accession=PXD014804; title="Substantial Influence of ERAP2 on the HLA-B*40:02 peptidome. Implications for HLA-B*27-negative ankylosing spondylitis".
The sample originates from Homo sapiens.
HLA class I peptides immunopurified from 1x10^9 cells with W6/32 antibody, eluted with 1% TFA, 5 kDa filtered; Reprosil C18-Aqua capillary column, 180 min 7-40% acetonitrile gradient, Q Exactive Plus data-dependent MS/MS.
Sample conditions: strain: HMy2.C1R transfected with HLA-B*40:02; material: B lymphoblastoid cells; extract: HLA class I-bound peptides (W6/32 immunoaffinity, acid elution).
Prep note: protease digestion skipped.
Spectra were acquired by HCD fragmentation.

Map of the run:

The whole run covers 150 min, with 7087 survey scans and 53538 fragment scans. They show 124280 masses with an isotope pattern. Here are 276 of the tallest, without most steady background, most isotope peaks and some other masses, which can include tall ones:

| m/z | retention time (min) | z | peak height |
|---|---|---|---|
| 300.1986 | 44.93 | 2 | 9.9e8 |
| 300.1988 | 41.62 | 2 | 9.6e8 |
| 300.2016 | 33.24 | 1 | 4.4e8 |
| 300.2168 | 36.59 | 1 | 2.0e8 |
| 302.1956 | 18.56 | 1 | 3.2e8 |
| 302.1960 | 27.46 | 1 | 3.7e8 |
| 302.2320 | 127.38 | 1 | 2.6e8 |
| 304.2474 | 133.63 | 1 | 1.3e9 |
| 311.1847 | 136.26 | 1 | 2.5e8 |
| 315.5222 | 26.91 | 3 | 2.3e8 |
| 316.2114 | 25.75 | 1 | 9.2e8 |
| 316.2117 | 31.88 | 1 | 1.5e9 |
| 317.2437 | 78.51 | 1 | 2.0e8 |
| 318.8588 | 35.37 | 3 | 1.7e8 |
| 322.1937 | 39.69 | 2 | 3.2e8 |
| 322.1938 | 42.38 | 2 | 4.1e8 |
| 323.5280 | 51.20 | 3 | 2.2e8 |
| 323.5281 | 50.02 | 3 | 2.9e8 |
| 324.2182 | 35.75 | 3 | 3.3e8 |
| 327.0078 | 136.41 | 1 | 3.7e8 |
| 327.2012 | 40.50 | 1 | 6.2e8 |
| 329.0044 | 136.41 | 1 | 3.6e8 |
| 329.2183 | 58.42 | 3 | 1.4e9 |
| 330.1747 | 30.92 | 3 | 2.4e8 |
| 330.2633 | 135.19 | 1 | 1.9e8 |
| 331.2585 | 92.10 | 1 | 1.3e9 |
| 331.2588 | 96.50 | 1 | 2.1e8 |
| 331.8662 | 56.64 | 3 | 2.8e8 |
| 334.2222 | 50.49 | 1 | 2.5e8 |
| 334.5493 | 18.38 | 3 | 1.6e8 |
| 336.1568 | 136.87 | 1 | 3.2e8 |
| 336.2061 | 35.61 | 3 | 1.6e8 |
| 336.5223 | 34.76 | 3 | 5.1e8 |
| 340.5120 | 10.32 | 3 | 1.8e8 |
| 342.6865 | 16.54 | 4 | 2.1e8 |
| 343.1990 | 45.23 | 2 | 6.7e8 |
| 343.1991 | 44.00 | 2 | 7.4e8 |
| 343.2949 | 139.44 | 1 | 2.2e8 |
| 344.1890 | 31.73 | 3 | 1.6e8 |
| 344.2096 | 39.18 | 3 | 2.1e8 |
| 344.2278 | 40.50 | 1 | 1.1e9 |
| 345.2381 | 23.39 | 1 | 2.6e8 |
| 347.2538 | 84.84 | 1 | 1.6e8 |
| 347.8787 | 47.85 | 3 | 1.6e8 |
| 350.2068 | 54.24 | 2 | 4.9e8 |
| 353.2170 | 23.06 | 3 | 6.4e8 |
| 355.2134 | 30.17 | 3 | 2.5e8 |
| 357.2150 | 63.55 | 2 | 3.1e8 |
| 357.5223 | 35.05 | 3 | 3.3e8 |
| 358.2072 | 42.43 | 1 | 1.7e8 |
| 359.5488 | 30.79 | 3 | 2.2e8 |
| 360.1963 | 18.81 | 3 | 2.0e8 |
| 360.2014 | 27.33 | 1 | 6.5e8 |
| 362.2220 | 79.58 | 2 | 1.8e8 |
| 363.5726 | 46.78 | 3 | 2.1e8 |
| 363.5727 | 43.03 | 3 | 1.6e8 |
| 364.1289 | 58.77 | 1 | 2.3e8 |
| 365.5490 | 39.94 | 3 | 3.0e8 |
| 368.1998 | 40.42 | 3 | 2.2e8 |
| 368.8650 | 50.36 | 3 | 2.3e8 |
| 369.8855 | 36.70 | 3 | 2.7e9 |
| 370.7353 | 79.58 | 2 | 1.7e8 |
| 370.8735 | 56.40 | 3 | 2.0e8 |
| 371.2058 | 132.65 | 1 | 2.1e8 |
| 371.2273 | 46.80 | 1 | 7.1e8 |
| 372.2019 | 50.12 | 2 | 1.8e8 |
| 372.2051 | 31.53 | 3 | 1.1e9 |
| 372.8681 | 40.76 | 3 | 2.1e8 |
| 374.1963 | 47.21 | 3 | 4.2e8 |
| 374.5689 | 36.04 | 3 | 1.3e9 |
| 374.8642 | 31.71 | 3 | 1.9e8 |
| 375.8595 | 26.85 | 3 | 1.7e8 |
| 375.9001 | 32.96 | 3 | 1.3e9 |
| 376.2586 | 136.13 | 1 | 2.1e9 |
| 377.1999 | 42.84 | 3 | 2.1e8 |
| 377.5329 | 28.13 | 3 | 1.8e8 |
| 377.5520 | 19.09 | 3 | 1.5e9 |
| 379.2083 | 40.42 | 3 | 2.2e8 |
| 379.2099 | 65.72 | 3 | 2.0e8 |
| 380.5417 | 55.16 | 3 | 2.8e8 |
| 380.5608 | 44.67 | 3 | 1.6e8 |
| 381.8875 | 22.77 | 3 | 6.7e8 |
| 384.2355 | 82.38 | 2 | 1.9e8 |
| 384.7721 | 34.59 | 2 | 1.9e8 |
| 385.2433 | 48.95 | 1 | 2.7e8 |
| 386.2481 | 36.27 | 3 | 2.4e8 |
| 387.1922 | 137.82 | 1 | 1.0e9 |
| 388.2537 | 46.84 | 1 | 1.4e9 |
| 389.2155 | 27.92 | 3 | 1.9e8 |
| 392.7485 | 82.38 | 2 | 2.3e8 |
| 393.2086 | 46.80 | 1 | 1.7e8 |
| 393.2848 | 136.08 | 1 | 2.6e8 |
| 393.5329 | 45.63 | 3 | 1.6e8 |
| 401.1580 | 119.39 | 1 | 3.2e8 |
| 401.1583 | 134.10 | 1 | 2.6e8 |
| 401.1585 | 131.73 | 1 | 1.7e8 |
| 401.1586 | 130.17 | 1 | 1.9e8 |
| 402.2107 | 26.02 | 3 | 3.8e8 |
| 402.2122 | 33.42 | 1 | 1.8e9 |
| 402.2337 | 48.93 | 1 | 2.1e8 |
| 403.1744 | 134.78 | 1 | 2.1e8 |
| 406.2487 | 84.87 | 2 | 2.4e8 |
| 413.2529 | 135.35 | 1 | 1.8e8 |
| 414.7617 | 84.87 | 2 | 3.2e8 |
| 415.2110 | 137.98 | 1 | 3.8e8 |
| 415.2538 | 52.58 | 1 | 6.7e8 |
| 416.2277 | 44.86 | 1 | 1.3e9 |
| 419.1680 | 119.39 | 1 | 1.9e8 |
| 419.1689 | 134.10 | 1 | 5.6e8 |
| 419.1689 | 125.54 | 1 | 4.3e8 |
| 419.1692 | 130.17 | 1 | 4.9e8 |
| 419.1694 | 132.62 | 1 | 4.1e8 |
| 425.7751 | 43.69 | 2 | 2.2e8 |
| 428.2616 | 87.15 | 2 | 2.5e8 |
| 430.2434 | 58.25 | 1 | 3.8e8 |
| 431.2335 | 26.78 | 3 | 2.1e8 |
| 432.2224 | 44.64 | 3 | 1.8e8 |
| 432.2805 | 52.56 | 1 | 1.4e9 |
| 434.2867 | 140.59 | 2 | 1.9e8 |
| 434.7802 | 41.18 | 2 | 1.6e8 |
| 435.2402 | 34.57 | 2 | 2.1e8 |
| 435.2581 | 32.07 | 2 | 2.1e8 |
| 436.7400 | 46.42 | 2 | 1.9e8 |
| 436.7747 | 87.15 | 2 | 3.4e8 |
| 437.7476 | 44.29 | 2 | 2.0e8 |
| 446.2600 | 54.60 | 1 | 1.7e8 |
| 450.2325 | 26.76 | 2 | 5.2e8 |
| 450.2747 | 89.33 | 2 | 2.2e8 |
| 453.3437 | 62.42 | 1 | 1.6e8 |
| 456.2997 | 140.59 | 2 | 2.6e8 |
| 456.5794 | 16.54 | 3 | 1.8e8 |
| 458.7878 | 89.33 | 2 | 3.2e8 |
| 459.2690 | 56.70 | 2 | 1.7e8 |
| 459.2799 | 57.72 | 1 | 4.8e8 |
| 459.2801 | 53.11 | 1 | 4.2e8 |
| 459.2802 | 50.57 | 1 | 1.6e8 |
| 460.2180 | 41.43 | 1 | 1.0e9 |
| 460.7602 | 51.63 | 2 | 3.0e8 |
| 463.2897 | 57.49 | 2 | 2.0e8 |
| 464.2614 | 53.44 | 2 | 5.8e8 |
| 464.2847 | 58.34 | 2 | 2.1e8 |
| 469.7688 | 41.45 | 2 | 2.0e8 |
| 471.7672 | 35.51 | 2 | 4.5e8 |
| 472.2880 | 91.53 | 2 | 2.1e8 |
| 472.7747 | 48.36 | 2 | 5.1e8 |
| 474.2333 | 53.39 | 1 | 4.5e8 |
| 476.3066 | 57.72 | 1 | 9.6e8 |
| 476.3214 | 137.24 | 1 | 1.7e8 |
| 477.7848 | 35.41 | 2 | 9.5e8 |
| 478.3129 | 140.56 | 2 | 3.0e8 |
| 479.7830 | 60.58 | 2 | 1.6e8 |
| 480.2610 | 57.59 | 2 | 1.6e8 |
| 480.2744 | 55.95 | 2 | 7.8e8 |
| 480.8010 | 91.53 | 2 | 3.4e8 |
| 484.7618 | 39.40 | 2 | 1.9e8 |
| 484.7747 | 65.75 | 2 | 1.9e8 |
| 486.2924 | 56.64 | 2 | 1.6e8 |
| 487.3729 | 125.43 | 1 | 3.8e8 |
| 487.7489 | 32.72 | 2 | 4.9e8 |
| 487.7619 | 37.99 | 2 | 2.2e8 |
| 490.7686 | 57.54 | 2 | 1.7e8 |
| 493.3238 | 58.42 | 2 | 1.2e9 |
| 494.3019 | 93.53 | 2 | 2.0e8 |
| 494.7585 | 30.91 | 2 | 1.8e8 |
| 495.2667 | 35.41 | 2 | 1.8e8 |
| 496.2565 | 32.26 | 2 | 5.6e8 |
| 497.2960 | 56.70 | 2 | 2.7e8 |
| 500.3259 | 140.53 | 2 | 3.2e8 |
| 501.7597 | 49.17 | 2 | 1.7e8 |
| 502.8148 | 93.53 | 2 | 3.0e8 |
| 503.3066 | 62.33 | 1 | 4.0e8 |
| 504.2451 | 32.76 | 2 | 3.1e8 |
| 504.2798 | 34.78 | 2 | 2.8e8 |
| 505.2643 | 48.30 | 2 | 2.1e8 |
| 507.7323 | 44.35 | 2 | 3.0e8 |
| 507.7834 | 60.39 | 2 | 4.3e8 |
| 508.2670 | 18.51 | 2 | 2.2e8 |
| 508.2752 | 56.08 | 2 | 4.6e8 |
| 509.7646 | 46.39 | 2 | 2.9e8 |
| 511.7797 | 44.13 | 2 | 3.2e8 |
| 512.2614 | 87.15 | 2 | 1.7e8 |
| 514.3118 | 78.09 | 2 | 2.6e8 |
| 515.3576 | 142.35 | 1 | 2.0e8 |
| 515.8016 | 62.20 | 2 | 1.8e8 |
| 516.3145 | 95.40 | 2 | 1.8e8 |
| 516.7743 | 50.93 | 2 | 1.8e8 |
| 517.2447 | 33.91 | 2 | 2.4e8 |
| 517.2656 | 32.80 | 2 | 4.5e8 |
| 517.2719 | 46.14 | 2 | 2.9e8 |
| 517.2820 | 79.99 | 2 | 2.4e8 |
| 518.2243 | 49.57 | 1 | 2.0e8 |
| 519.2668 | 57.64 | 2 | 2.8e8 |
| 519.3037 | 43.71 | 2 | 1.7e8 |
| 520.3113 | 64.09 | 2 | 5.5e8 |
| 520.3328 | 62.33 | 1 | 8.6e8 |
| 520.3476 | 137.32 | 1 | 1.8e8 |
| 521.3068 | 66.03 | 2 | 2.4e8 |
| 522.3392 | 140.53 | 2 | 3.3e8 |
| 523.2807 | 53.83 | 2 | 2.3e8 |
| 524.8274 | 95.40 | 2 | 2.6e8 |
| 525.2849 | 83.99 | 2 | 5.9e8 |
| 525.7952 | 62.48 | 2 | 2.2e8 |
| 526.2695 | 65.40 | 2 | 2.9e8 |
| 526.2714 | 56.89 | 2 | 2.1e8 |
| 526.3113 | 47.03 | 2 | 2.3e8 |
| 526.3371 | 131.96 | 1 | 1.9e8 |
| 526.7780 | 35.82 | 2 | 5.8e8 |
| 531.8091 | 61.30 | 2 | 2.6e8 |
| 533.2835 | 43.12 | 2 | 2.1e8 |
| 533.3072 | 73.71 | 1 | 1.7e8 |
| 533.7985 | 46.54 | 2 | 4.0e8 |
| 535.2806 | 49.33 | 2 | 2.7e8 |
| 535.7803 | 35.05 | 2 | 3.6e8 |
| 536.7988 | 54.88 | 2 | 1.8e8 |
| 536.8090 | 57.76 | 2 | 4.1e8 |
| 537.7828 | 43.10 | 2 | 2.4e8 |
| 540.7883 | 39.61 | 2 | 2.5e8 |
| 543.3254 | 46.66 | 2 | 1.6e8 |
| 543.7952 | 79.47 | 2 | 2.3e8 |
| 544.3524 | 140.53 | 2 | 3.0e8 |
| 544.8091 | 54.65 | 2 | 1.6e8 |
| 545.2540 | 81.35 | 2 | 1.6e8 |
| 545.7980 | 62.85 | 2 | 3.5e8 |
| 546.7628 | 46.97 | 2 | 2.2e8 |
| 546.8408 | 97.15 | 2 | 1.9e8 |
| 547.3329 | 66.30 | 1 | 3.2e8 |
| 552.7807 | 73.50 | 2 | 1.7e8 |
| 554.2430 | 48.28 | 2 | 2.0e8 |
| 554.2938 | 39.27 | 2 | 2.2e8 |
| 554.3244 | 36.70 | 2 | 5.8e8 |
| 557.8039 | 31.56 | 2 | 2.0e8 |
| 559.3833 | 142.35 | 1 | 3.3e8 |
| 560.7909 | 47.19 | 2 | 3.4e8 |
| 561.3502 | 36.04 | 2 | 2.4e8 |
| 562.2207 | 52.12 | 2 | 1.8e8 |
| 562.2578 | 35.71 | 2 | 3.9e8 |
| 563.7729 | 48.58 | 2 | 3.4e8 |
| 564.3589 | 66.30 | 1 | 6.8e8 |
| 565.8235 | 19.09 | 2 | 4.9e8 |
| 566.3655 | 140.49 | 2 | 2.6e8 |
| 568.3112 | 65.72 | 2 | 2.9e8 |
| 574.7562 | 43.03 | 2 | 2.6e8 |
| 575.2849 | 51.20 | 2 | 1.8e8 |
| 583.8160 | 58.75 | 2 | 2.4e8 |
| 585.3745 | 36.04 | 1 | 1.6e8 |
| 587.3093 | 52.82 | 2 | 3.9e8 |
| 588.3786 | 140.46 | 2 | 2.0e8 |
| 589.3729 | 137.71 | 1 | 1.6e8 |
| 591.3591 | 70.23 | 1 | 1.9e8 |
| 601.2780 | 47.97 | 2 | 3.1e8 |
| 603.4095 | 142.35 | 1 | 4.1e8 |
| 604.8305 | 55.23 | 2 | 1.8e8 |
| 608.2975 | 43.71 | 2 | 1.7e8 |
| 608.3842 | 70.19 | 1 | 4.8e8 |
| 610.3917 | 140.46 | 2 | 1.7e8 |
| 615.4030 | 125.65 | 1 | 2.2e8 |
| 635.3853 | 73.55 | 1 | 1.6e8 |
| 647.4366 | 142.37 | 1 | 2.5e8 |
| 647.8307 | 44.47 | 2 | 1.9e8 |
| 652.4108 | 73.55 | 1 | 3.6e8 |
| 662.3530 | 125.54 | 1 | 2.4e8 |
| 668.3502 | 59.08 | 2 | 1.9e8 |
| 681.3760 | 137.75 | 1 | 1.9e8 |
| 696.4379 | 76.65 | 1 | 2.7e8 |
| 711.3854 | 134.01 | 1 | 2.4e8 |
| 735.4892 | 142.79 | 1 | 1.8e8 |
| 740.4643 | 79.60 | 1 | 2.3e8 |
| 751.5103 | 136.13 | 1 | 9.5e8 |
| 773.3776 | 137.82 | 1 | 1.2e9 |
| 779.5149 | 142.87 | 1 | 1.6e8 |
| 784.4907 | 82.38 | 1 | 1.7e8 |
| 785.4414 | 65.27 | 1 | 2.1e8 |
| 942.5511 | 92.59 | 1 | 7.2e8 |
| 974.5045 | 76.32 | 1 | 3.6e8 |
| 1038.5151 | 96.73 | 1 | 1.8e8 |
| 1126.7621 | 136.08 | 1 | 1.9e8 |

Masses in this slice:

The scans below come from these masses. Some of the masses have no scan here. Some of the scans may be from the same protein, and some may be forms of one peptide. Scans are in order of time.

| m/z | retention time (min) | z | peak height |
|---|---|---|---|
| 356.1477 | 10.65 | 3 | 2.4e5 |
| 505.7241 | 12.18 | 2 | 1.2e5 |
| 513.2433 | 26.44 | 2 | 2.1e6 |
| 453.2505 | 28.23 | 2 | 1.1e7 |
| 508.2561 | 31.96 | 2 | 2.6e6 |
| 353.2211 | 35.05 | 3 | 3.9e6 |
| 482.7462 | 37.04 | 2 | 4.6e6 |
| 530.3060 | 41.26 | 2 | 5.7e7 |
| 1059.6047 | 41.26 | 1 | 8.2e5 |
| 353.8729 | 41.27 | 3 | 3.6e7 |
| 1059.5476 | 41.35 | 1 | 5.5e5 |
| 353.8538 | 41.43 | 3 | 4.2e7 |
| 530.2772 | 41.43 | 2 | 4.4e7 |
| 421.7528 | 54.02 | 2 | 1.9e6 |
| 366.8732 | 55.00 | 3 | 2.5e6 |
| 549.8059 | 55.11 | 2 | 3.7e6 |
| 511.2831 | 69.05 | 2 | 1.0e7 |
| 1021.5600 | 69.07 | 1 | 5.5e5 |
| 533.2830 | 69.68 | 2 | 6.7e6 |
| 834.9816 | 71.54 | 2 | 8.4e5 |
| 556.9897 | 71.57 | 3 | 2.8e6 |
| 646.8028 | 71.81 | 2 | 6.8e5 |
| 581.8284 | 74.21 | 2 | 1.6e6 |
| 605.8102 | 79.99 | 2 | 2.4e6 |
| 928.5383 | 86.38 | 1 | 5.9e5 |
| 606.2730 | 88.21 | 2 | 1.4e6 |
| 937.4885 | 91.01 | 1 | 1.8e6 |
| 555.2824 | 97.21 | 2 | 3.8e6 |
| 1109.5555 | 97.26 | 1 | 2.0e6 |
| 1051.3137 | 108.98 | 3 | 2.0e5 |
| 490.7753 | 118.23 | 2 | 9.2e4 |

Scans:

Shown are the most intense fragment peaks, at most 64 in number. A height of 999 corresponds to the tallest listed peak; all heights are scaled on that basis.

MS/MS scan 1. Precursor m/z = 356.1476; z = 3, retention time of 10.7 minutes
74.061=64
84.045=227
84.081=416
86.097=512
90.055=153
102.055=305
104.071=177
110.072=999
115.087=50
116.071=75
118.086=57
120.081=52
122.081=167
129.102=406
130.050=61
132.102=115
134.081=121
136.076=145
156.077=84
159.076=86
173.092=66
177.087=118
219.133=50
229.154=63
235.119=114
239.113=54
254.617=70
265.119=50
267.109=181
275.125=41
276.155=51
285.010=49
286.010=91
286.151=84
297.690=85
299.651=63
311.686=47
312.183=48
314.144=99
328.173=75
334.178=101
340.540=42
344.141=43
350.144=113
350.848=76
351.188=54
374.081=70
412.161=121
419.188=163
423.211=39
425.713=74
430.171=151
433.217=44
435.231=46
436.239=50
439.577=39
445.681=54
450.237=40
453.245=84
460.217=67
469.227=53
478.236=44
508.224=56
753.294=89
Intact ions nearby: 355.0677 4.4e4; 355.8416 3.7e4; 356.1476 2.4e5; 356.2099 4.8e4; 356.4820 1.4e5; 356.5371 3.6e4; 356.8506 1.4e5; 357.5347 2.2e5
Putative peptide: HEYEGHHSA
Probability: 90%
Interpreted peaks:
| m/z | ion |
|---|---|
| 84.045 | imm(E-H2O) |
| 90.055 | y1 |
| 102.055 | imm(E) |
| 110.072 | imm(H) |
| 136.076 | imm(Y) |
| 159.076 | y2-H2O |
| 177.087 | y2 |
| 239.113 | a2 |
| 254.617 | y5²⁺ |
| 267.109 | b2 |
| 314.144 | y3 |
| 350.144 | prec-H2O³⁺ |
| 412.161 | b3-H2O |
| 430.171 | b3 |
| 445.681 | b7²⁺ |
| 508.224 | y5 |
| 753.294 | b6 |

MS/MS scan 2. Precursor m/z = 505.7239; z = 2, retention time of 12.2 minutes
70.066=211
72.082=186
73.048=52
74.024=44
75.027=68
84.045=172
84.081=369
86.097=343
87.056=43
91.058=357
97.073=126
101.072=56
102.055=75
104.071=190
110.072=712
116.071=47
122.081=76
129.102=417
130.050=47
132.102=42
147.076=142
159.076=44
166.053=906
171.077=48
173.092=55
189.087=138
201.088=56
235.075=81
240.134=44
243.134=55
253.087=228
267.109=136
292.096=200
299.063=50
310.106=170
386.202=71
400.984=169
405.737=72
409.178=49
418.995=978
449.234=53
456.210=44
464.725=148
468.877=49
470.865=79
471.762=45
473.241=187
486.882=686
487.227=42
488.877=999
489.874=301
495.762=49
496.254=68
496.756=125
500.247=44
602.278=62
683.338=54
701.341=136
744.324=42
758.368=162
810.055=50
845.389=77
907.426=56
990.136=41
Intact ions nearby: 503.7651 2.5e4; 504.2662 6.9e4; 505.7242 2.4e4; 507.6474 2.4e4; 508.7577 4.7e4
Putative peptide: KEQSEVGSM[Oxidation]
Probability: 90%
Interpreted peaks:
| m/z | ion |
|---|---|
| 72.082 | imm(V) |
| 84.045 | imm(E-H2O) |
| 84.081 | imm(K-NH3) |
| 101.072 | imm(Q) |
| 102.055 | imm(E) |
| 166.053 | y1 |
| 189.087 | y2-CH4SO |
| 235.075 | y2-H2O |
| 240.134 | b2-H2O |
| 253.087 | y2 |
| 292.096 | y3-H2O |
| 310.106 | y3 |
| 386.202 | b3 |
| 409.178 | y4 |
| 456.210 | b4-NH3 |
| 473.241 | b4 |
| 602.278 | b5 |
| 683.338 | b6-H2O |
| 701.341 | b6 |
| 758.368 | b7 |
| 845.389 | b8 |

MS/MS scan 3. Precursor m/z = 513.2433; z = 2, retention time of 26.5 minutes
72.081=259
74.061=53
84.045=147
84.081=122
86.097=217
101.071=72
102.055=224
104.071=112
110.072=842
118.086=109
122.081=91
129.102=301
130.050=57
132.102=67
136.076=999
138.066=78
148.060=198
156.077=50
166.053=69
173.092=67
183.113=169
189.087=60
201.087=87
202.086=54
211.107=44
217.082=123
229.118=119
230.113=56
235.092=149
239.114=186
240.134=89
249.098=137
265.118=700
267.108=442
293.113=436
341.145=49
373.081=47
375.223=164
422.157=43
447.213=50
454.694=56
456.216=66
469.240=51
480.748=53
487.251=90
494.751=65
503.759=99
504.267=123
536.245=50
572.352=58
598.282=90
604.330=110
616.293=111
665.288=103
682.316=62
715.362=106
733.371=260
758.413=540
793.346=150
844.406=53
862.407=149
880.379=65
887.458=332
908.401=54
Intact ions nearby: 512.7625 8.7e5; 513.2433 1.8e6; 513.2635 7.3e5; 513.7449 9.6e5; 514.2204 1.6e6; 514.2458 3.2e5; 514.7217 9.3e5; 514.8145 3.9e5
Putative peptide: YEETQKEV
Probability: 99%
Interpreted peaks:
| m/z | ion |
|---|---|
| 72.081 | imm(V) |
| 74.061 | imm(T) |
| 84.045 | imm(E-H2O) |
| 84.081 | imm(K-NH3) |
| 101.071 | imm(Q) |
| 102.055 | imm(E) |
| 118.086 | y1 |
| 136.076 | imm(Y) |
| 229.118 | y2-H2O |
| 265.118 | a2 |
| 293.113 | b2 |
| 375.223 | y3 |
| 422.157 | b3 |
| 487.251 | int ETQK |
| 604.330 | y5 |
| 715.362 | y6-H2O |
| 733.371 | y6 |
| 844.406 | y7-H2O |
| 862.407 | y7 |
| 908.401 | b7 |

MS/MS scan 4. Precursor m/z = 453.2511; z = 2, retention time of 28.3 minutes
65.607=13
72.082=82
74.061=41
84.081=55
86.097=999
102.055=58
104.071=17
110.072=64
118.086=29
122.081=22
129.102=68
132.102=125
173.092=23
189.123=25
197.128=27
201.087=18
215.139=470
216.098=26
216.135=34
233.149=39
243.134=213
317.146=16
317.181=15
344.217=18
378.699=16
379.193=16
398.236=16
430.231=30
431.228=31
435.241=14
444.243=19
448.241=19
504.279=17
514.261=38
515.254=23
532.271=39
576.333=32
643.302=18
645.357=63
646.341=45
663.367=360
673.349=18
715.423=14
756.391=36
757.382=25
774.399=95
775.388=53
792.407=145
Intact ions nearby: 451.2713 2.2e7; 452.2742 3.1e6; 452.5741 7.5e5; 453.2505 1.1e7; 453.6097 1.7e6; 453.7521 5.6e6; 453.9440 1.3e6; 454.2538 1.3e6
Putative peptide: LESKTNTL
Probability: 98%
Interpreted peaks:
| m/z | ion |
|---|---|
| 74.061 | imm(T) |
| 84.081 | imm(K-NH3) |
| 86.097 | imm(L/I) |
| 102.055 | imm(E) |
| 132.102 | y1 |
| 215.139 | a2 |
| 216.098 | int TN |
| 216.135 | int SK |
| 233.149 | y2 |
| 243.134 | b2 |
| 317.146 | int TNT |
| 317.181 | int SKT |
| 378.699 | b7-H2O²⁺ |
| 379.193 | b7-NH3²⁺ |
| 430.231 | y4-H2O |
| 431.228 | int SKTN |
| 444.243 | prec-H2O²⁺ |
| 448.241 | y4 |
| 576.333 | y5 |
| 645.357 | y6-H2O |
| 646.341 | y6-NH3 |
| 663.367 | y6 |
| 673.349 | b6 |
| 756.391 | b7-H2O |
| 774.399 | b7 |
| 775.388 | y7-NH3 |
| 792.407 | y7 |

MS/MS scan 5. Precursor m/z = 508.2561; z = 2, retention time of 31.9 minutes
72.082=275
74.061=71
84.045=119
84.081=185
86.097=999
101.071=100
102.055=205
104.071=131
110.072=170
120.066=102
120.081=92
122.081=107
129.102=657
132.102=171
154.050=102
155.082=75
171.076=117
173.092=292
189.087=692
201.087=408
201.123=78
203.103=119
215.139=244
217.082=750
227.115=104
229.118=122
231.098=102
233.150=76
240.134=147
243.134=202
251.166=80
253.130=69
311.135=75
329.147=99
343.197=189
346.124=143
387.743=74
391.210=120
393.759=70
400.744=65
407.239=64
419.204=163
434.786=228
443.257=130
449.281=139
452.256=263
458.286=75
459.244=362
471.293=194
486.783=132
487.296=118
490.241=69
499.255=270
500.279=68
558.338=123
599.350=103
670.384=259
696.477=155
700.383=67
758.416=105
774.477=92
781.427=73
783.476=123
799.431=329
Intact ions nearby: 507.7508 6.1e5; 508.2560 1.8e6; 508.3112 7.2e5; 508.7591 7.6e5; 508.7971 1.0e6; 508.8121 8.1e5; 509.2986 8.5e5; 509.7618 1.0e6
Putative peptide: SEEAQKPNL
Probability: 99%
Interpreted peaks:
| m/z | ion |
|---|---|
| 84.045 | imm(E-H2O) |
| 84.081 | imm(K-NH3) |
| 86.097 | imm(L/I) |
| 101.071 | imm(Q) |
| 102.055 | imm(E) |
| 132.102 | y1 |
| 189.087 | a2 |
| 217.082 | b2 |
| 229.118 | y2-NH3 |
| 311.135 | int EAQ-H2O |
| 329.147 | int EAQ |
| 343.197 | y3 |
| 346.124 | b3 |
| 391.210 | y7-H2O²⁺ |
| 471.293 | y4 |
| 499.255 | prec-H2O²⁺ |
| 599.350 | y5 |
| 670.384 | y6 |
| 781.427 | y7-H2O |
| 799.431 | y7 |

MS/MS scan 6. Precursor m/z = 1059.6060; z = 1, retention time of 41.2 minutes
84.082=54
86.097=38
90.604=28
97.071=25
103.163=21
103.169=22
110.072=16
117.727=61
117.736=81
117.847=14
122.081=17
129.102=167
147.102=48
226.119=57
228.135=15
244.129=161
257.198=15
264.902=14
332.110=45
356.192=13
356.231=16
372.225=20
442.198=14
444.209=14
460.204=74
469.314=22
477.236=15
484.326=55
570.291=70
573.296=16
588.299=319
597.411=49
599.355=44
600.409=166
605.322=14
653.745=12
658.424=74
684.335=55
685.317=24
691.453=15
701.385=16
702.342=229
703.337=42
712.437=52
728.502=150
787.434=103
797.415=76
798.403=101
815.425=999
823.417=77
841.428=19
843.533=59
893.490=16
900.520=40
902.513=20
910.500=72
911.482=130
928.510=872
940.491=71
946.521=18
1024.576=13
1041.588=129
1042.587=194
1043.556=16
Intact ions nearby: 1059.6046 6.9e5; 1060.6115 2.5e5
Putative peptide: SEDKKNIIL
Probability: 99%
Interpreted peaks:
| m/z | ion |
|---|---|
| 84.082 | imm(K-NH3) |
| 86.097 | imm(L/I) |
| 228.135 | int NI |
| 244.129 | int DK |
| 257.198 | int KK |
| 332.110 | b3 |
| 356.231 | int KNI |
| 372.225 | int DKK |
| 442.198 | b4-H2O |
| 460.204 | b4 |
| 469.314 | int KNII |
| 484.326 | int KKNI |
| 570.291 | b5-H2O |
| 588.299 | b5 |
| 600.409 | y5 |
| 684.335 | b6-H2O |
| 685.317 | b6-NH3 |
| 702.342 | b6 |
| 728.502 | y6 |
| 787.434 | a7 |
| 797.415 | b7-H2O |
| 798.403 | b7-NH3 |
| 815.425 | b7 |
| 843.533 | y7 |
| 900.520 | a8 |
| 910.500 | b8-H2O |
| 911.482 | b8-NH3 |
| 928.510 | b8 |
| 1041.588 | prec-H2O |
| 1042.587 | prec-NH3 |

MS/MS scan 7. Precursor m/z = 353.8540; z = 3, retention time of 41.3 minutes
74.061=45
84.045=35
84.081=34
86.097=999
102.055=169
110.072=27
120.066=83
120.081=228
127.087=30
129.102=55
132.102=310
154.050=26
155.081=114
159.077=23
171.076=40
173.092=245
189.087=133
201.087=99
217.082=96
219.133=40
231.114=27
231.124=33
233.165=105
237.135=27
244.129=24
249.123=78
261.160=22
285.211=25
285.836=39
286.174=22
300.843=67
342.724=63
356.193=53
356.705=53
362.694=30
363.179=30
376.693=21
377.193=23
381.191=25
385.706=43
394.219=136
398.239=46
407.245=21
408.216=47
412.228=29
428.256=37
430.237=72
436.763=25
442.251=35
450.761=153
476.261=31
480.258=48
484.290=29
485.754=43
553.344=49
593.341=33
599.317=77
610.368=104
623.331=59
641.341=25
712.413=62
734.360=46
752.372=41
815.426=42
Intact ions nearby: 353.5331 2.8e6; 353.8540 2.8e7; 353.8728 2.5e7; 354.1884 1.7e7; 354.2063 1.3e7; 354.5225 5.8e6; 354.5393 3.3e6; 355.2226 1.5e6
Putative peptide: AEFLDKHVT
Probability: 99%
Interpreted peaks:
| m/z | ion |
|---|---|
| 74.061 | imm(T) |
| 84.045 | imm(E-H2O) |
| 84.081 | imm(K-NH3) |
| 86.097 | imm(L/I) |
| 102.055 | y1-H2O |
| 110.072 | imm(H) |
| 120.066 | y1 |
| 120.081 | imm(F) |
| 173.092 | a2 |
| 201.087 | b2 |
| 219.133 | y2 |
| 233.165 | int FL-CO |
| 237.135 | int HV |
| 244.129 | int DK |
| 261.160 | int FL |
| 356.193 | y3 |
| 356.705 | y6²⁺ |
| 381.191 | int DKH |
| 430.237 | y7²⁺ |
| 480.258 | int DKHV |
| 484.290 | y4 |
| 485.754 | y8-H2O²⁺ |
| 599.317 | y5 |

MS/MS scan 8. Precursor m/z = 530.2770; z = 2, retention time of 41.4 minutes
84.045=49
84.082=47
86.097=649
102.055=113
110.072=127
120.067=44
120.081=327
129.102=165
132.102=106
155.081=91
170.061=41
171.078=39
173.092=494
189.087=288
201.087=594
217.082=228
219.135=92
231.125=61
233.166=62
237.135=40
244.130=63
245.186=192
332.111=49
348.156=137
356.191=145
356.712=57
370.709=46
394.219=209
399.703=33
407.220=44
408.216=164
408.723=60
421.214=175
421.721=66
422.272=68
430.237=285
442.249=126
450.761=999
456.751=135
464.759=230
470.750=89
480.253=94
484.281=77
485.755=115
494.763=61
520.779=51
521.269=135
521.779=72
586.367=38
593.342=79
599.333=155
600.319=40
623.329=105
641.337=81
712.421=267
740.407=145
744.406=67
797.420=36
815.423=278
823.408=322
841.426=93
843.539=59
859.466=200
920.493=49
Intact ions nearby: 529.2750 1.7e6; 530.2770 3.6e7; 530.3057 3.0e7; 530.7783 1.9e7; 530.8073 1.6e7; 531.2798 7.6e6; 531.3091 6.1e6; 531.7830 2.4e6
The same neutral mass as scan 7, in a different charge state and at about the same time. Shared peaks include that scan's b2, y1, y2, y3, y4 and y7²⁺.
Putative peptide: AEFLDKHVT
Probability: 99%
Interpreted peaks:
| m/z | ion |
|---|---|
| 84.045 | imm(E-H2O) |
| 84.082 | imm(K-NH3) |
| 86.097 | imm(L/I) |
| 102.055 | y1-H2O |
| 110.072 | imm(H) |
| 120.067 | y1 |
| 120.081 | imm(F) |
| 173.092 | a2 |
| 201.087 | b2 |
| 219.135 | y2 |
| 237.135 | int HV |
| 244.130 | int DK |
| 348.156 | b3 |
| 356.191 | y3 |
| 421.214 | b7²⁺ |
| 421.721 | y7-NH3²⁺ |
| 430.237 | y7²⁺ |
| 470.750 | b8²⁺ |
| 480.253 | int DKHV |
| 484.281 | y4 |
| 485.755 | y8-H2O²⁺ |
| 494.763 | y8²⁺ |
| 521.269 | prec-H2O²⁺ |
| 823.408 | b7-H2O |
| 841.426 | b7 |
| 859.466 | y7 |

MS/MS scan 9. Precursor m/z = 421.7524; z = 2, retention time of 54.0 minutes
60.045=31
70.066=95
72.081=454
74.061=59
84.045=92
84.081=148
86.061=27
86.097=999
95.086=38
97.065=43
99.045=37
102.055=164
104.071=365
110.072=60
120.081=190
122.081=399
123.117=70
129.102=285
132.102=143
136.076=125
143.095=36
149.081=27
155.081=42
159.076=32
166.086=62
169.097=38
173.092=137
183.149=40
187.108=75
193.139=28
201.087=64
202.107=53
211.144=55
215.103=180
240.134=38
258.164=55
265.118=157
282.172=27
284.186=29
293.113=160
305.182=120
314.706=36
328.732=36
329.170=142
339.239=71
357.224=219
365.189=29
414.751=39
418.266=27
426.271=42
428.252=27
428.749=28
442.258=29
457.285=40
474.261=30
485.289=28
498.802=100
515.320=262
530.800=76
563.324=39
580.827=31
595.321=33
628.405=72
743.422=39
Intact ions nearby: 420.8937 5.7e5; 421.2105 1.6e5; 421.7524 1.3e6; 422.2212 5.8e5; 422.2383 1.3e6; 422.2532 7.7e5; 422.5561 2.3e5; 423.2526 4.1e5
Putative peptide: VDLPIKSA
Probability: 99%
Interpreted peaks:
| m/z | ion |
|---|---|
| 60.045 | imm(S) |
| 70.066 | imm(P) |
| 72.081 | imm(V) |
| 84.081 | imm(K-NH3) |
| 86.097 | imm(L/I) |
| 159.076 | y2-H2O |
| 187.108 | a2 |
| 215.103 | b2 |
| 258.164 | y5²⁺ |
| 305.182 | y3 |
| 314.706 | y6²⁺ |
| 339.239 | int PIK |
| 418.266 | y4 |
| 426.271 | int PIKS |
| 515.320 | y5 |
| 628.405 | y6 |

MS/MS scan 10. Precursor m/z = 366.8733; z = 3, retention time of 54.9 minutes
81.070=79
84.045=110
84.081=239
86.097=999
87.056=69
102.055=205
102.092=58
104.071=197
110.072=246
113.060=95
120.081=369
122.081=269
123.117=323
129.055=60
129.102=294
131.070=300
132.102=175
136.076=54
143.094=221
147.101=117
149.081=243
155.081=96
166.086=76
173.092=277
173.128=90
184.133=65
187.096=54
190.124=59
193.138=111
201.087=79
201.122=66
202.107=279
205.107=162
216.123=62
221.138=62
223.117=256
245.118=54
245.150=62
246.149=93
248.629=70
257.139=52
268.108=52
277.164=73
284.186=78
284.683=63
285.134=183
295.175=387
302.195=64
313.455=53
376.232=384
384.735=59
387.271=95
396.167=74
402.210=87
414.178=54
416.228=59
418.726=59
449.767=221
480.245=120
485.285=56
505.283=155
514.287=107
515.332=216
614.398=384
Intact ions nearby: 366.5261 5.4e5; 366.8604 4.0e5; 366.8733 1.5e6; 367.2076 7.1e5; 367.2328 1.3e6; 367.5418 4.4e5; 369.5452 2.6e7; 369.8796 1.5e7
Putative peptide: AEFHVQRVL
Probability: 99%
Interpreted peaks:
| m/z | ion |
|---|---|
| 84.045 | imm(E-H2O) |
| 86.097 | imm(L/I) |
| 102.055 | imm(E) |
| 110.072 | imm(H) |
| 120.081 | imm(F) |
| 132.102 | y1 |
| 173.092 | a2 |
| 201.087 | b2 |
| 376.232 | y6²⁺ |
| 387.271 | y3 |
| 396.167 | int EFH-H2O |
| 414.178 | int EFH |
| 449.767 | y7²⁺ |
| 505.283 | y8-H2O²⁺ |
| 514.287 | y8²⁺ |
| 515.332 | y4 |
| 614.398 | y5 |

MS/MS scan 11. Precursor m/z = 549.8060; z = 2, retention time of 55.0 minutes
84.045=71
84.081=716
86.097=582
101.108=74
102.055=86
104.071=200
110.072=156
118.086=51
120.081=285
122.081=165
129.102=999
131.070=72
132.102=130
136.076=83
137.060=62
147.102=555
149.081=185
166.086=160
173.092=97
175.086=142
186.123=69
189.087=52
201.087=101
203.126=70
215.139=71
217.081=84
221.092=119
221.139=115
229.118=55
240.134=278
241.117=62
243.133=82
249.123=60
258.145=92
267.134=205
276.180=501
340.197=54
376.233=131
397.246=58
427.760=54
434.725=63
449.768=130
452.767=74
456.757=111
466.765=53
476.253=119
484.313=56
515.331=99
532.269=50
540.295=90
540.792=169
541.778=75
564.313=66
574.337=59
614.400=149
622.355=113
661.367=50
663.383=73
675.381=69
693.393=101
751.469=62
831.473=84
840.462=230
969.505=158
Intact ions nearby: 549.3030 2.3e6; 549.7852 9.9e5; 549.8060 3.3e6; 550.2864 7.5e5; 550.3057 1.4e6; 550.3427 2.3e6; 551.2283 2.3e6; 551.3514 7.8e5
The same neutral mass as scan 10, in a different charge state and at about the same time. Recurring here: that scan's b2, y1, y4, y5, y6²⁺ and y7²⁺.
Putative peptide: AEFHVQRVL
Probability: 99%
Interpreted peaks:
| m/z | ion |
|---|---|
| 84.045 | imm(E-H2O) |
| 86.097 | imm(L/I) |
| 102.055 | imm(E) |
| 110.072 | imm(H) |
| 120.081 | imm(F) |
| 132.102 | y1 |
| 173.092 | a2 |
| 201.087 | b2 |
| 376.233 | y6²⁺ |
| 434.725 | b7²⁺ |
| 449.768 | y7²⁺ |
| 515.331 | y4 |
| 614.400 | y5 |

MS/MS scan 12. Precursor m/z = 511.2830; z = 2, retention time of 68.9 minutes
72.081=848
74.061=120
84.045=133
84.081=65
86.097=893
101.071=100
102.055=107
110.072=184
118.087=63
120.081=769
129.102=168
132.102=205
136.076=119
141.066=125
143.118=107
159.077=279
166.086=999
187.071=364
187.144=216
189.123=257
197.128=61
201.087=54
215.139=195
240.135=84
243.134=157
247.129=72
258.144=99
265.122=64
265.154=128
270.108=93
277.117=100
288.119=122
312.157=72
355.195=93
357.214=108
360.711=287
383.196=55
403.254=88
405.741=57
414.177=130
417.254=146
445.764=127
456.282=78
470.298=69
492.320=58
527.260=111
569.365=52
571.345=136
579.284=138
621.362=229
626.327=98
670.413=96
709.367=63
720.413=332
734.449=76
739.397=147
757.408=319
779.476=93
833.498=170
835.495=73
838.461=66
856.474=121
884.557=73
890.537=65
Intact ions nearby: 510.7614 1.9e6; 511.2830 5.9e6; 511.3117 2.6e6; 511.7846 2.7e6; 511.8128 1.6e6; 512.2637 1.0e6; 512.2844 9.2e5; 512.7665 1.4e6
Putative peptide: GETIEKVVF
Probability: 99%
Interpreted peaks:
| m/z | ion |
|---|---|
| 72.081 | imm(V) |
| 74.061 | imm(T) |
| 84.045 | imm(E-H2O) |
| 84.081 | imm(K-NH3) |
| 86.097 | imm(L/I) |
| 102.055 | imm(E) |
| 120.081 | imm(F) |
| 159.077 | a2 |
| 166.086 | y1 |
| 187.071 | b2 |
| 187.144 | int TI-CO |
| 197.128 | int TI-H2O |
| 215.139 | int TI |
| 240.135 | int EK-H2O |
| 243.134 | int IE |
| 258.144 | int EK |
| 265.154 | y2 |
| 270.108 | b3-H2O |
| 288.119 | b3 |
| 357.214 | int EKV |
| 383.196 | b4-H2O |
| 456.282 | int EKVV |
| 470.298 | int IEKV |
| 492.320 | y4 |
| 621.362 | y5 |
| 734.449 | y6 |
| 739.397 | b7-H2O |
| 757.408 | b7 |
| 835.495 | y7 |
| 838.461 | b8-H2O |
| 856.474 | b8 |

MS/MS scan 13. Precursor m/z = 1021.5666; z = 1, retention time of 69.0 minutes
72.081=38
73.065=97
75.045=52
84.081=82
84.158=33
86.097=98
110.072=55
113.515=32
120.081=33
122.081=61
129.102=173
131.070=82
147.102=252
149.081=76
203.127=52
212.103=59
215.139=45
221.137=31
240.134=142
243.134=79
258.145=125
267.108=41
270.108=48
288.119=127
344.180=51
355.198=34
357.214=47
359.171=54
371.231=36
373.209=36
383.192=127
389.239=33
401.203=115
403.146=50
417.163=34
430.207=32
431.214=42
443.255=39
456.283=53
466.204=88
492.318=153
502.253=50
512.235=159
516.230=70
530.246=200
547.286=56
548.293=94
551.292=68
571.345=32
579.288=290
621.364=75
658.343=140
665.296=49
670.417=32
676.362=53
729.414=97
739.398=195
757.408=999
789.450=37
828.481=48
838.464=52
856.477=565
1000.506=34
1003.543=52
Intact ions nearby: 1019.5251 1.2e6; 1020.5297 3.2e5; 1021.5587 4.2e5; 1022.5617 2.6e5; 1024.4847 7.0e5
Same neutral mass as scan 12, in a different charge state and at about the same time. The peaks in common include that scan's b3, b7, b8, y4 and y5.
Putative peptide: GETIEKVVF
Probability: 90%
Interpreted peaks:
| m/z | ion |
|---|---|
| 72.081 | imm(V) |
| 84.081 | imm(K-NH3) |
| 86.097 | imm(L/I) |
| 120.081 | imm(F) |
| 215.139 | int TI |
| 240.134 | int EK-H2O |
| 243.134 | int IE |
| 258.145 | int EK |
| 288.119 | b3 |
| 344.180 | int ETI |
| 357.214 | int EKV |
| 371.231 | int IEK |
| 373.209 | a4 |
| 383.192 | b4-H2O |
| 401.203 | b4 |
| 456.283 | int EKVV |
| 492.318 | y4 |
| 502.253 | a5 |
| 512.235 | b5-H2O |
| 530.246 | b5 |
| 621.364 | y5 |
| 658.343 | b6 |
| 729.414 | a7 |
| 739.398 | b7-H2O |
| 757.408 | b7 |
| 828.481 | a8 |
| 838.464 | b8-H2O |
| 856.477 | b8 |
| 1003.543 | prec-H2O |

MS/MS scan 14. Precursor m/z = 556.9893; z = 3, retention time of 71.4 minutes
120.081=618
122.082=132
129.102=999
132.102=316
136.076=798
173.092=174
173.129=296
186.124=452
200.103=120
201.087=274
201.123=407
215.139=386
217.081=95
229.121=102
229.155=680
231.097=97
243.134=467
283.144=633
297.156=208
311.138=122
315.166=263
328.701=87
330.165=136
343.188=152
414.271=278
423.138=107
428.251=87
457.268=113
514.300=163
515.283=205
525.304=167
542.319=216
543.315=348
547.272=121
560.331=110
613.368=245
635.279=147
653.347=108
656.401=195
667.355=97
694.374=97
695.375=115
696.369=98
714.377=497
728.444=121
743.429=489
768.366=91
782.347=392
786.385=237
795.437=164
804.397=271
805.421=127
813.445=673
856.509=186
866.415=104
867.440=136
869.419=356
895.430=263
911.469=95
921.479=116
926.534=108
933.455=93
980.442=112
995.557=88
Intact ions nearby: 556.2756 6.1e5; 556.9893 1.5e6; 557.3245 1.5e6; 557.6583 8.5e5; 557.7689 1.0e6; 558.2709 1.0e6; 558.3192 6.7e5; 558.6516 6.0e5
Putative peptide: AEKLGGSAVISLEGKPL
Probability: 99%
Interpreted peaks:
| m/z | ion |
|---|---|
| 132.102 | y1 |
| 173.092 | a2 |
| 201.087 | b2 |
| 229.155 | y2 |
| 297.156 | int EGK-H2O |
| 315.166 | int EGK |
| 328.701 | y6²⁺ |
| 330.165 | int SLE |
| 414.271 | y4 |
| 428.251 | int EKLG |
| 525.304 | y5-H2O |
| 543.315 | y5 |
| 656.401 | y6 |
| 696.369 | b8-H2O |
| 714.377 | b8 |
| 743.429 | y7 |
| 795.437 | b9-H2O |
| 813.445 | b9 |
| 856.509 | y8 |
| 926.534 | b10 |
| 995.557 | b11-H2O |

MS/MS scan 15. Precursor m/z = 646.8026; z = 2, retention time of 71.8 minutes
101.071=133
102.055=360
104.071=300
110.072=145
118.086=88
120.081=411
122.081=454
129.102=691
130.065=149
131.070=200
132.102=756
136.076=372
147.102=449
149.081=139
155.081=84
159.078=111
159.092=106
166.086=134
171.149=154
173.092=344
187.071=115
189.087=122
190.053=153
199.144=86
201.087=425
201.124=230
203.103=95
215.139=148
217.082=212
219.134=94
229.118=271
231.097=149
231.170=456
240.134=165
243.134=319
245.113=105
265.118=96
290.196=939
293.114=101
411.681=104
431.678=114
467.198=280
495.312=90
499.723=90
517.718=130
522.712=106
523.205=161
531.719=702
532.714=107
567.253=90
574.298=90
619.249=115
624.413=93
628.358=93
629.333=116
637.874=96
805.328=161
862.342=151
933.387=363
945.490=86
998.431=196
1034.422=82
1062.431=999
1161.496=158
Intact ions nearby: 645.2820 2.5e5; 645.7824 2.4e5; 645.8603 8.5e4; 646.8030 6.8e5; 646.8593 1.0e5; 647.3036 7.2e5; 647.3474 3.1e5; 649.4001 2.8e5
Putative peptide: AEM[Oxidation]DRWQEVL
Probability: 99%
Interpreted peaks:
| m/z | ion |
|---|---|
| 101.071 | imm(Q) |
| 102.055 | imm(E) |
| 132.102 | y1 |
| 159.092 | imm(W) |
| 173.092 | a2 |
| 201.087 | b2 |
| 231.170 | y2 |
| 467.198 | b7²⁺ |
| 522.712 | b8-H2O²⁺ |
| 523.205 | b8-NH3²⁺ |
| 531.719 | b8²⁺ |
| 619.249 | b5 |
| 805.328 | b6 |
| 933.387 | b7 |
| 998.431 | b8-CH4SO |
| 1062.431 | b8 |
| 1161.496 | b9 |

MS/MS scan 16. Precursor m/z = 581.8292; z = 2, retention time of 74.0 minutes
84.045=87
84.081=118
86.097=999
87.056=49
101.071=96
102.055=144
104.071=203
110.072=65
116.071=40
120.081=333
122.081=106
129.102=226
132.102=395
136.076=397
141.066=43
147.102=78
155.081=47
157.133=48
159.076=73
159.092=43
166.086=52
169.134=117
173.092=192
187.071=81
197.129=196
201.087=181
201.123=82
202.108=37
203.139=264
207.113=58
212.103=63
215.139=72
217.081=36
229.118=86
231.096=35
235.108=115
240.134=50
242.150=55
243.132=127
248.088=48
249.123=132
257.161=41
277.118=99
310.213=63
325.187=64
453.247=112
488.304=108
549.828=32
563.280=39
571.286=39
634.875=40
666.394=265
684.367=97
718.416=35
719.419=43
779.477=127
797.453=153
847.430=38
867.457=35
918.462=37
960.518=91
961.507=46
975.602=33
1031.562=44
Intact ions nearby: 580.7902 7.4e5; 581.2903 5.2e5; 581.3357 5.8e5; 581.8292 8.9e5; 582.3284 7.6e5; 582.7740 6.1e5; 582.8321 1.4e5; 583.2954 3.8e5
Putative peptide: AEQNKILYAL
Probability: 99%
Interpreted peaks:
| m/z | ion |
|---|---|
| 84.045 | imm(E-H2O) |
| 84.081 | imm(K-NH3) |
| 86.097 | imm(L/I) |
| 87.056 | imm(N) |
| 101.071 | imm(Q) |
| 102.055 | imm(E) |
| 132.102 | y1 |
| 136.076 | imm(Y) |
| 173.092 | a2 |
| 201.087 | b2 |
| 203.139 | y2 |
| 571.286 | b5 |
| 684.367 | b6 |
| 797.453 | b7 |
| 960.518 | b8 |
| 1031.562 | b9 |

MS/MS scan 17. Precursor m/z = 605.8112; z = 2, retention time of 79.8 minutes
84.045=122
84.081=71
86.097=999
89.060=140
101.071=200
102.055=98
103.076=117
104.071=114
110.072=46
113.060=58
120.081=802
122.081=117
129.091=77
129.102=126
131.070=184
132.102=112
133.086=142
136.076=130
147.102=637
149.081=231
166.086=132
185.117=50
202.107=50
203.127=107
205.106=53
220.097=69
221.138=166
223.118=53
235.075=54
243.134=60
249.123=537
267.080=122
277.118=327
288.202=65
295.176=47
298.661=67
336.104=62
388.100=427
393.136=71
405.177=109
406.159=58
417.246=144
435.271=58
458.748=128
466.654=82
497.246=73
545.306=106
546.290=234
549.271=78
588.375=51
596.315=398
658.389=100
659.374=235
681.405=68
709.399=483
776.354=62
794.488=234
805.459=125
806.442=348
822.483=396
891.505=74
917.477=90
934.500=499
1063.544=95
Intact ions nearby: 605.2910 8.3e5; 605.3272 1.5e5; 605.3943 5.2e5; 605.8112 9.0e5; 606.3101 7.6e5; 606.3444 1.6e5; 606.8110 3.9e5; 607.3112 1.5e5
Putative peptide: FEEKQNLRF
Probability: 90%
Interpreted peaks:
| m/z | ion |
|---|---|
| 84.045 | imm(E-H2O) |
| 84.081 | imm(K-NH3) |
| 86.097 | imm(L/I) |
| 101.071 | imm(Q) |
| 102.055 | imm(E) |
| 120.081 | imm(F) |
| 166.086 | y1 |
| 249.123 | a2 |
| 277.118 | b2 |
| 406.159 | b3 |
| 435.271 | y3 |
| 458.748 | y7-H2O²⁺ |
| 776.354 | b6 |
| 805.459 | y6 |
| 917.477 | y7-NH3 |
| 934.500 | y7 |
| 1063.544 | y8 |

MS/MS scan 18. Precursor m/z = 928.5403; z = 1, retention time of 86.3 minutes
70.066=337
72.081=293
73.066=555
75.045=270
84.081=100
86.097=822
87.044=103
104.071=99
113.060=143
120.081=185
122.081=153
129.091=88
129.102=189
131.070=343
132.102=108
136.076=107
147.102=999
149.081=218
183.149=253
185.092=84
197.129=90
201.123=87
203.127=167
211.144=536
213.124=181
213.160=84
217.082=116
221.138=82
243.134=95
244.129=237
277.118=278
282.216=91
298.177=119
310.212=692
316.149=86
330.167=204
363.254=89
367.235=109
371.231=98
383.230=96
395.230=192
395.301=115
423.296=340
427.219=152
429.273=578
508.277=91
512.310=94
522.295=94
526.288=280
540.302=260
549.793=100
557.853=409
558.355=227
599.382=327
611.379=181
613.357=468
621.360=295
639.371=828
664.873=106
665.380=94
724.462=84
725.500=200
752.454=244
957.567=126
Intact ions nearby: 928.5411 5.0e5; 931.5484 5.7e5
Putative peptide: SELPLVIGT
Probability: 90%
Interpreted peaks:
| m/z | ion |
|---|---|
| 70.066 | imm(P) |
| 72.081 | imm(V) |
| 86.097 | imm(L/I) |
| 217.082 | b2 |
| 310.212 | int PLV |
| 330.167 | b3 |
| 371.231 | y4-H2O |
| 423.296 | int LPLV |
| 427.219 | b4 |
| 512.310 | a5 |
| 522.295 | b5-H2O |
| 540.302 | b5 |
| 599.382 | y6 |
| 611.379 | a6 |
| 621.360 | b6-H2O |
| 639.371 | b6 |
| 724.462 | a7 |
| 752.454 | b7 |

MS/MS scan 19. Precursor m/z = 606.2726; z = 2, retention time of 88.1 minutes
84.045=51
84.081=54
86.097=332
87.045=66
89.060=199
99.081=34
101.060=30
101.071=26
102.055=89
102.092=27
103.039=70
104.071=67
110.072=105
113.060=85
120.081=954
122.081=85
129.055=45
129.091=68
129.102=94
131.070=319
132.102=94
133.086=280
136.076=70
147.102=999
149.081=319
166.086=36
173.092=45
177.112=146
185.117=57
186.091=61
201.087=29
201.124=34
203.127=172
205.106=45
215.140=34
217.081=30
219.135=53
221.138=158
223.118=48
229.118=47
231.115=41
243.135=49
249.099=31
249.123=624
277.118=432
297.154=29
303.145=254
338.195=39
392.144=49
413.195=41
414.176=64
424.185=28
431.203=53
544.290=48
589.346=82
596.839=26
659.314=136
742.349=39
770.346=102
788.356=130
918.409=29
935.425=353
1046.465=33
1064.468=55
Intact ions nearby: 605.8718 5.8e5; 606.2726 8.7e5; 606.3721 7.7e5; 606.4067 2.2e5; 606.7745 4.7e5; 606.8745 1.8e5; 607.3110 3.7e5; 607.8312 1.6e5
Putative peptide: FEFEDIQHF
Probability: 99%
Interpreted peaks:
| m/z | ion |
|---|---|
| 84.045 | imm(E-H2O) |
| 86.097 | imm(L/I) |
| 101.071 | imm(Q) |
| 102.055 | imm(E) |
| 110.072 | imm(H) |
| 120.081 | imm(F) |
| 166.086 | y1 |
| 201.124 | int DI-CO |
| 229.118 | int DI |
| 249.123 | a2 |
| 277.118 | b2 |
| 303.145 | y2 |
| 392.144 | int FED |
| 413.195 | y3-H2O |
| 414.176 | y3-NH3 |
| 424.185 | b3 |
| 431.203 | y3 |
| 544.290 | y4 |
| 659.314 | y5 |
| 770.346 | y6-H2O |
| 788.356 | y6 |
| 935.425 | y7 |
| 1046.465 | b8 |
| 1064.468 | y8 |

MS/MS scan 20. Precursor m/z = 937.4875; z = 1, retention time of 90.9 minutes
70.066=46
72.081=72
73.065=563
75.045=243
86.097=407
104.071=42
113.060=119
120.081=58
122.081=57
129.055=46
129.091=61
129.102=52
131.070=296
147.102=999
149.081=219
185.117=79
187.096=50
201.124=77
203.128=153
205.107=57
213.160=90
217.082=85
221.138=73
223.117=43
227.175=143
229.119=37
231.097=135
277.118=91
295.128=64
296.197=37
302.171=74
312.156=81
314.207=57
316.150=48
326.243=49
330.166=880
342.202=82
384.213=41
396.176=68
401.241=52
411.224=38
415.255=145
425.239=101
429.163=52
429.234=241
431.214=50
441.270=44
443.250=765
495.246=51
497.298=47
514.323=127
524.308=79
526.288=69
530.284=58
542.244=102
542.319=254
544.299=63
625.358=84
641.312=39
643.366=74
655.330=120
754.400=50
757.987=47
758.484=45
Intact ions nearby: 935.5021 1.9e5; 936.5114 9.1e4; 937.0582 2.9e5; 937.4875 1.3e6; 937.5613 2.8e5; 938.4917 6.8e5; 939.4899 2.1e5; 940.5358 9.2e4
Putative peptide: TDILVTEF
Probability: 95%
Competing matches: ITDLVTEF (5%)
Interpreted peaks (top candidate):
| m/z | ion |
|---|---|
| 72.081 | imm(V) |
| 86.097 | imm(L/I) |
| 120.081 | imm(F) |
| 217.082 | b2 |
| 277.118 | y2-H2O |
| 295.128 | y2 |
| 296.197 | int LVT-H2O |
| 302.171 | a3 |
| 314.207 | int LVT |
| 326.243 | int ILV |
| 330.166 | b3 |
| 342.202 | int DIL |
| 396.176 | y3 |
| 415.255 | a4 |
| 425.239 | b4-H2O |
| 441.270 | int DILV |
| 443.250 | b4 |
| 495.246 | y4 |
| 514.323 | a5 |
| 524.308 | b5-H2O |
| 542.319 | b5 |
| 625.358 | b6-H2O |
| 643.366 | b6 |
| 754.400 | b7-H2O |

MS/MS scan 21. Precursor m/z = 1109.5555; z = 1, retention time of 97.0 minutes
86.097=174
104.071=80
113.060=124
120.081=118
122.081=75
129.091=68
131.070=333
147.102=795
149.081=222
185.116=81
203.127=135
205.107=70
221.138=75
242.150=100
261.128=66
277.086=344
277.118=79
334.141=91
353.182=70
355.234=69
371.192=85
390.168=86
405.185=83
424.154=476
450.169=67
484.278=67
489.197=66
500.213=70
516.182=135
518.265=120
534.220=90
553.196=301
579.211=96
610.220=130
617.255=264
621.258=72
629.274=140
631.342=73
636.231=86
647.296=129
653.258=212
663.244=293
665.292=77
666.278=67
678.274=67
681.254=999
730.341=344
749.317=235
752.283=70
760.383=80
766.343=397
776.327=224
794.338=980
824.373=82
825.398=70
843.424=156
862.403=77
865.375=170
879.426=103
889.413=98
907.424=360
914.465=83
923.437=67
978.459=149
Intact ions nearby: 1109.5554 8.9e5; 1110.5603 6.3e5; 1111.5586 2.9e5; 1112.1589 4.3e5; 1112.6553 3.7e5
Putative peptide: M[Oxidation]EFEGAIIAL
Probability: 99%
Interpreted peaks:
| m/z | ion |
|---|---|
| 86.097 | imm(L/I) |
| 120.081 | imm(F) |
| 242.150 | int GAI |
| 277.086 | b2 |
| 277.118 | int EF |
| 334.141 | int FEG |
| 355.234 | int GAII |
| 371.192 | int EGAI |
| 424.154 | b3 |
| 489.197 | b4-CH4SO |
| 553.196 | b4 |
| 610.220 | b5 |
| 617.255 | b6-CH4SO |
| 653.258 | a6 |
| 663.244 | b6-H2O |
| 681.254 | b6 |
| 730.341 | b7-CH4SO |
| 766.343 | a7 |
| 776.327 | b7-H2O |
| 794.338 | b7 |
| 843.424 | b8-CH4SO |
| 879.426 | a8 |
| 889.413 | b8-H2O |
| 907.424 | b8 |
| 914.465 | b9-CH4SO |
| 978.459 | b9 |

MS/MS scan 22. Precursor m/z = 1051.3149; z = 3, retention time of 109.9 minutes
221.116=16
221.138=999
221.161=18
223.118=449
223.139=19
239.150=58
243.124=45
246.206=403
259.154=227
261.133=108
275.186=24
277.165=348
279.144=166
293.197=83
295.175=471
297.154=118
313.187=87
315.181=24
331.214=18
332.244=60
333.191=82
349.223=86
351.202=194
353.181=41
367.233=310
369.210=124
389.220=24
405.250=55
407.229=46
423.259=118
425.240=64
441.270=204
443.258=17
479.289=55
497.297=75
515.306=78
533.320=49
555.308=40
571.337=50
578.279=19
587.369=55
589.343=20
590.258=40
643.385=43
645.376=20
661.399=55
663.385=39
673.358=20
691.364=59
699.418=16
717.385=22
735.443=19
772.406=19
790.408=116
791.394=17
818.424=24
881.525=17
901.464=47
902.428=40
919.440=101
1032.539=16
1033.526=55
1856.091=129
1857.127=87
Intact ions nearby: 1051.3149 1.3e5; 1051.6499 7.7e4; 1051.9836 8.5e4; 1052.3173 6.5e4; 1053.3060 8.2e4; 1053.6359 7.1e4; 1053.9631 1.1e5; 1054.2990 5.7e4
Putative peptide: no peptide assigned

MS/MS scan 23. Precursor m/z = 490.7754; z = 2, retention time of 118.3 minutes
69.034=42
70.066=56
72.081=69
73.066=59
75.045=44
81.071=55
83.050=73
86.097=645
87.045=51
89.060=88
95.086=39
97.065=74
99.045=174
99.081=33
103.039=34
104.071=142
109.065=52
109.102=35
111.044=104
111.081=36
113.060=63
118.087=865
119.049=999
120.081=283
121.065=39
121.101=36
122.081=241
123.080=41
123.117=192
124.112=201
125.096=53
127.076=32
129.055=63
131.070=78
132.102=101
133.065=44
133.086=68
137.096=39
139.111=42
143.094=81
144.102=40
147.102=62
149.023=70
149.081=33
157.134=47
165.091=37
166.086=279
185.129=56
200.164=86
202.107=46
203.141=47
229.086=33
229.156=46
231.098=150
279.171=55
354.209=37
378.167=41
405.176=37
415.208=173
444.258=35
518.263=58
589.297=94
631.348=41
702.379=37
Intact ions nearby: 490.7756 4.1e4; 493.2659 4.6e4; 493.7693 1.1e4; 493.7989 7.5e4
Putative peptide: FEGAIIALF
Probability: 75%
Competing matches: none of these (25%)
Interpreted peaks:
| m/z | ion |
|---|---|
| 86.097 | imm(L/I) |
| 120.081 | imm(F) |
| 166.086 | y1 |
| 279.171 | y2 |
| 405.176 | b4 |
| 518.263 | b5 |
| 631.348 | b6 |
| 702.379 | b7 |

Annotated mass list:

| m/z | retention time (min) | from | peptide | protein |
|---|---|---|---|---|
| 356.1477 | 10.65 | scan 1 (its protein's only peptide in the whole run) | HEYEGHHSA | DNAJC10 (rests on one peptide) |
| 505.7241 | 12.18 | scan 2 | KEQSEVGSM[Oxidation] | SEC61A1 |
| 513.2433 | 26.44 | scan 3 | YEETQKEV | CEP55 |
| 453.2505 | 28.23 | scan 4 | LESKTNTL | CEP55 |
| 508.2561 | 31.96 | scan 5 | SEEAQKPNL | PEX26 |
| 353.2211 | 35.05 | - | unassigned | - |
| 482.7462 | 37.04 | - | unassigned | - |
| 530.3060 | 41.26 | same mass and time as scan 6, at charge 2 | SEDKKNIIL | CFL1 |
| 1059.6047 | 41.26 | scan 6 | SEDKKNIIL | CFL1 |
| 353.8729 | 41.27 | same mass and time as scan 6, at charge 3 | SEDKKNIIL | CFL1 |
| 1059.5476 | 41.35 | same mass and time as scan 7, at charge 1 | AEFLDKHVT | FDFT1 |
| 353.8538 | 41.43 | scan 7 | AEFLDKHVT | FDFT1 |
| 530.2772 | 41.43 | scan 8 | AEFLDKHVT | FDFT1 |
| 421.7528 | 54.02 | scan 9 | VDLPIKSA | SEC61A1 (or a close relative) |
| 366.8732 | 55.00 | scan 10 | AEFHVQRVL | PEX26 |
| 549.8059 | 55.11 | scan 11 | AEFHVQRVL | PEX26 |
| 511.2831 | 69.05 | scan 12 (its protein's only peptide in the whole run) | GETIEKVVF | GDAP2 (rests on one peptide) |
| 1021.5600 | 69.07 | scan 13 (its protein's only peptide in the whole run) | GETIEKVVF | GDAP2 (rests on one peptide) |
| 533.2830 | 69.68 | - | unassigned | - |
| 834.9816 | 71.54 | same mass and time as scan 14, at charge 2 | AEKLGGSAVISLEGKPL | CFL1 |
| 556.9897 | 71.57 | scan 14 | AEKLGGSAVISLEGKPL | CFL1 |
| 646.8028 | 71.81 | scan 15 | AEM[Oxidation]DRWQEVL | PEX26 |
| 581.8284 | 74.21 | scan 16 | AEQNKILYAL | ERAP2 |
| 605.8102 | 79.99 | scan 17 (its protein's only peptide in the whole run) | FEEKQNLRF | CPNE5 (or a close relative) (rests on one peptide) |
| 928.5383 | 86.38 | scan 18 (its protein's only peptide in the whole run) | SELPLVIGT | SLC38A5 (rests on one peptide) |
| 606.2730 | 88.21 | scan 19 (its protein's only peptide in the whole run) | FEFEDIQHF | DENND2C (rests on one peptide) |
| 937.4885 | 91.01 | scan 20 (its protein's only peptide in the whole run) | TDILVTEF | CACNA1A (rests on one peptide) |
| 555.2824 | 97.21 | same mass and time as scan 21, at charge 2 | M[Oxidation]EFEGAIIAL | SEC61A1 |
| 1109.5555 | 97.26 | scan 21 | M[Oxidation]EFEGAIIAL | SEC61A1 |
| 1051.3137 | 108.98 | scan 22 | unassigned | - |
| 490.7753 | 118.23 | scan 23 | FEGAIIALF (uncertain) | SEC61A1, if the peptide is right |

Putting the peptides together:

- Scans 2, 9 and 21: 3 peptides of Protein transport protein Sec61 subunit alpha isoform 1 (SEC61A1, P61619). These scans cover residues 207-216, 263-270 and 463-471 of its 476 residues. 1 of the peptides could also come from a close relative. Scan 23 may belong here too.
- Scans 3 and 4: 2 peptides of Centrosomal protein of 55 kDa (CEP55, Q53EZ4). These scans cover residues 142-149 and 269-276 of its 464 residues.
- Scans 5, 10, 11 and 15: 3 peptides of Peroxisome assembly protein 26 (PEX26, Q7Z412). These scans cover residues 94-103, 160-168 and 213-221 of its 305 residues.
- Scans 6 and 14: 2 peptides of Cofilin-1 (CFL1, P23528). These scans cover residues 41-49 and 150-166 of its 166 residues.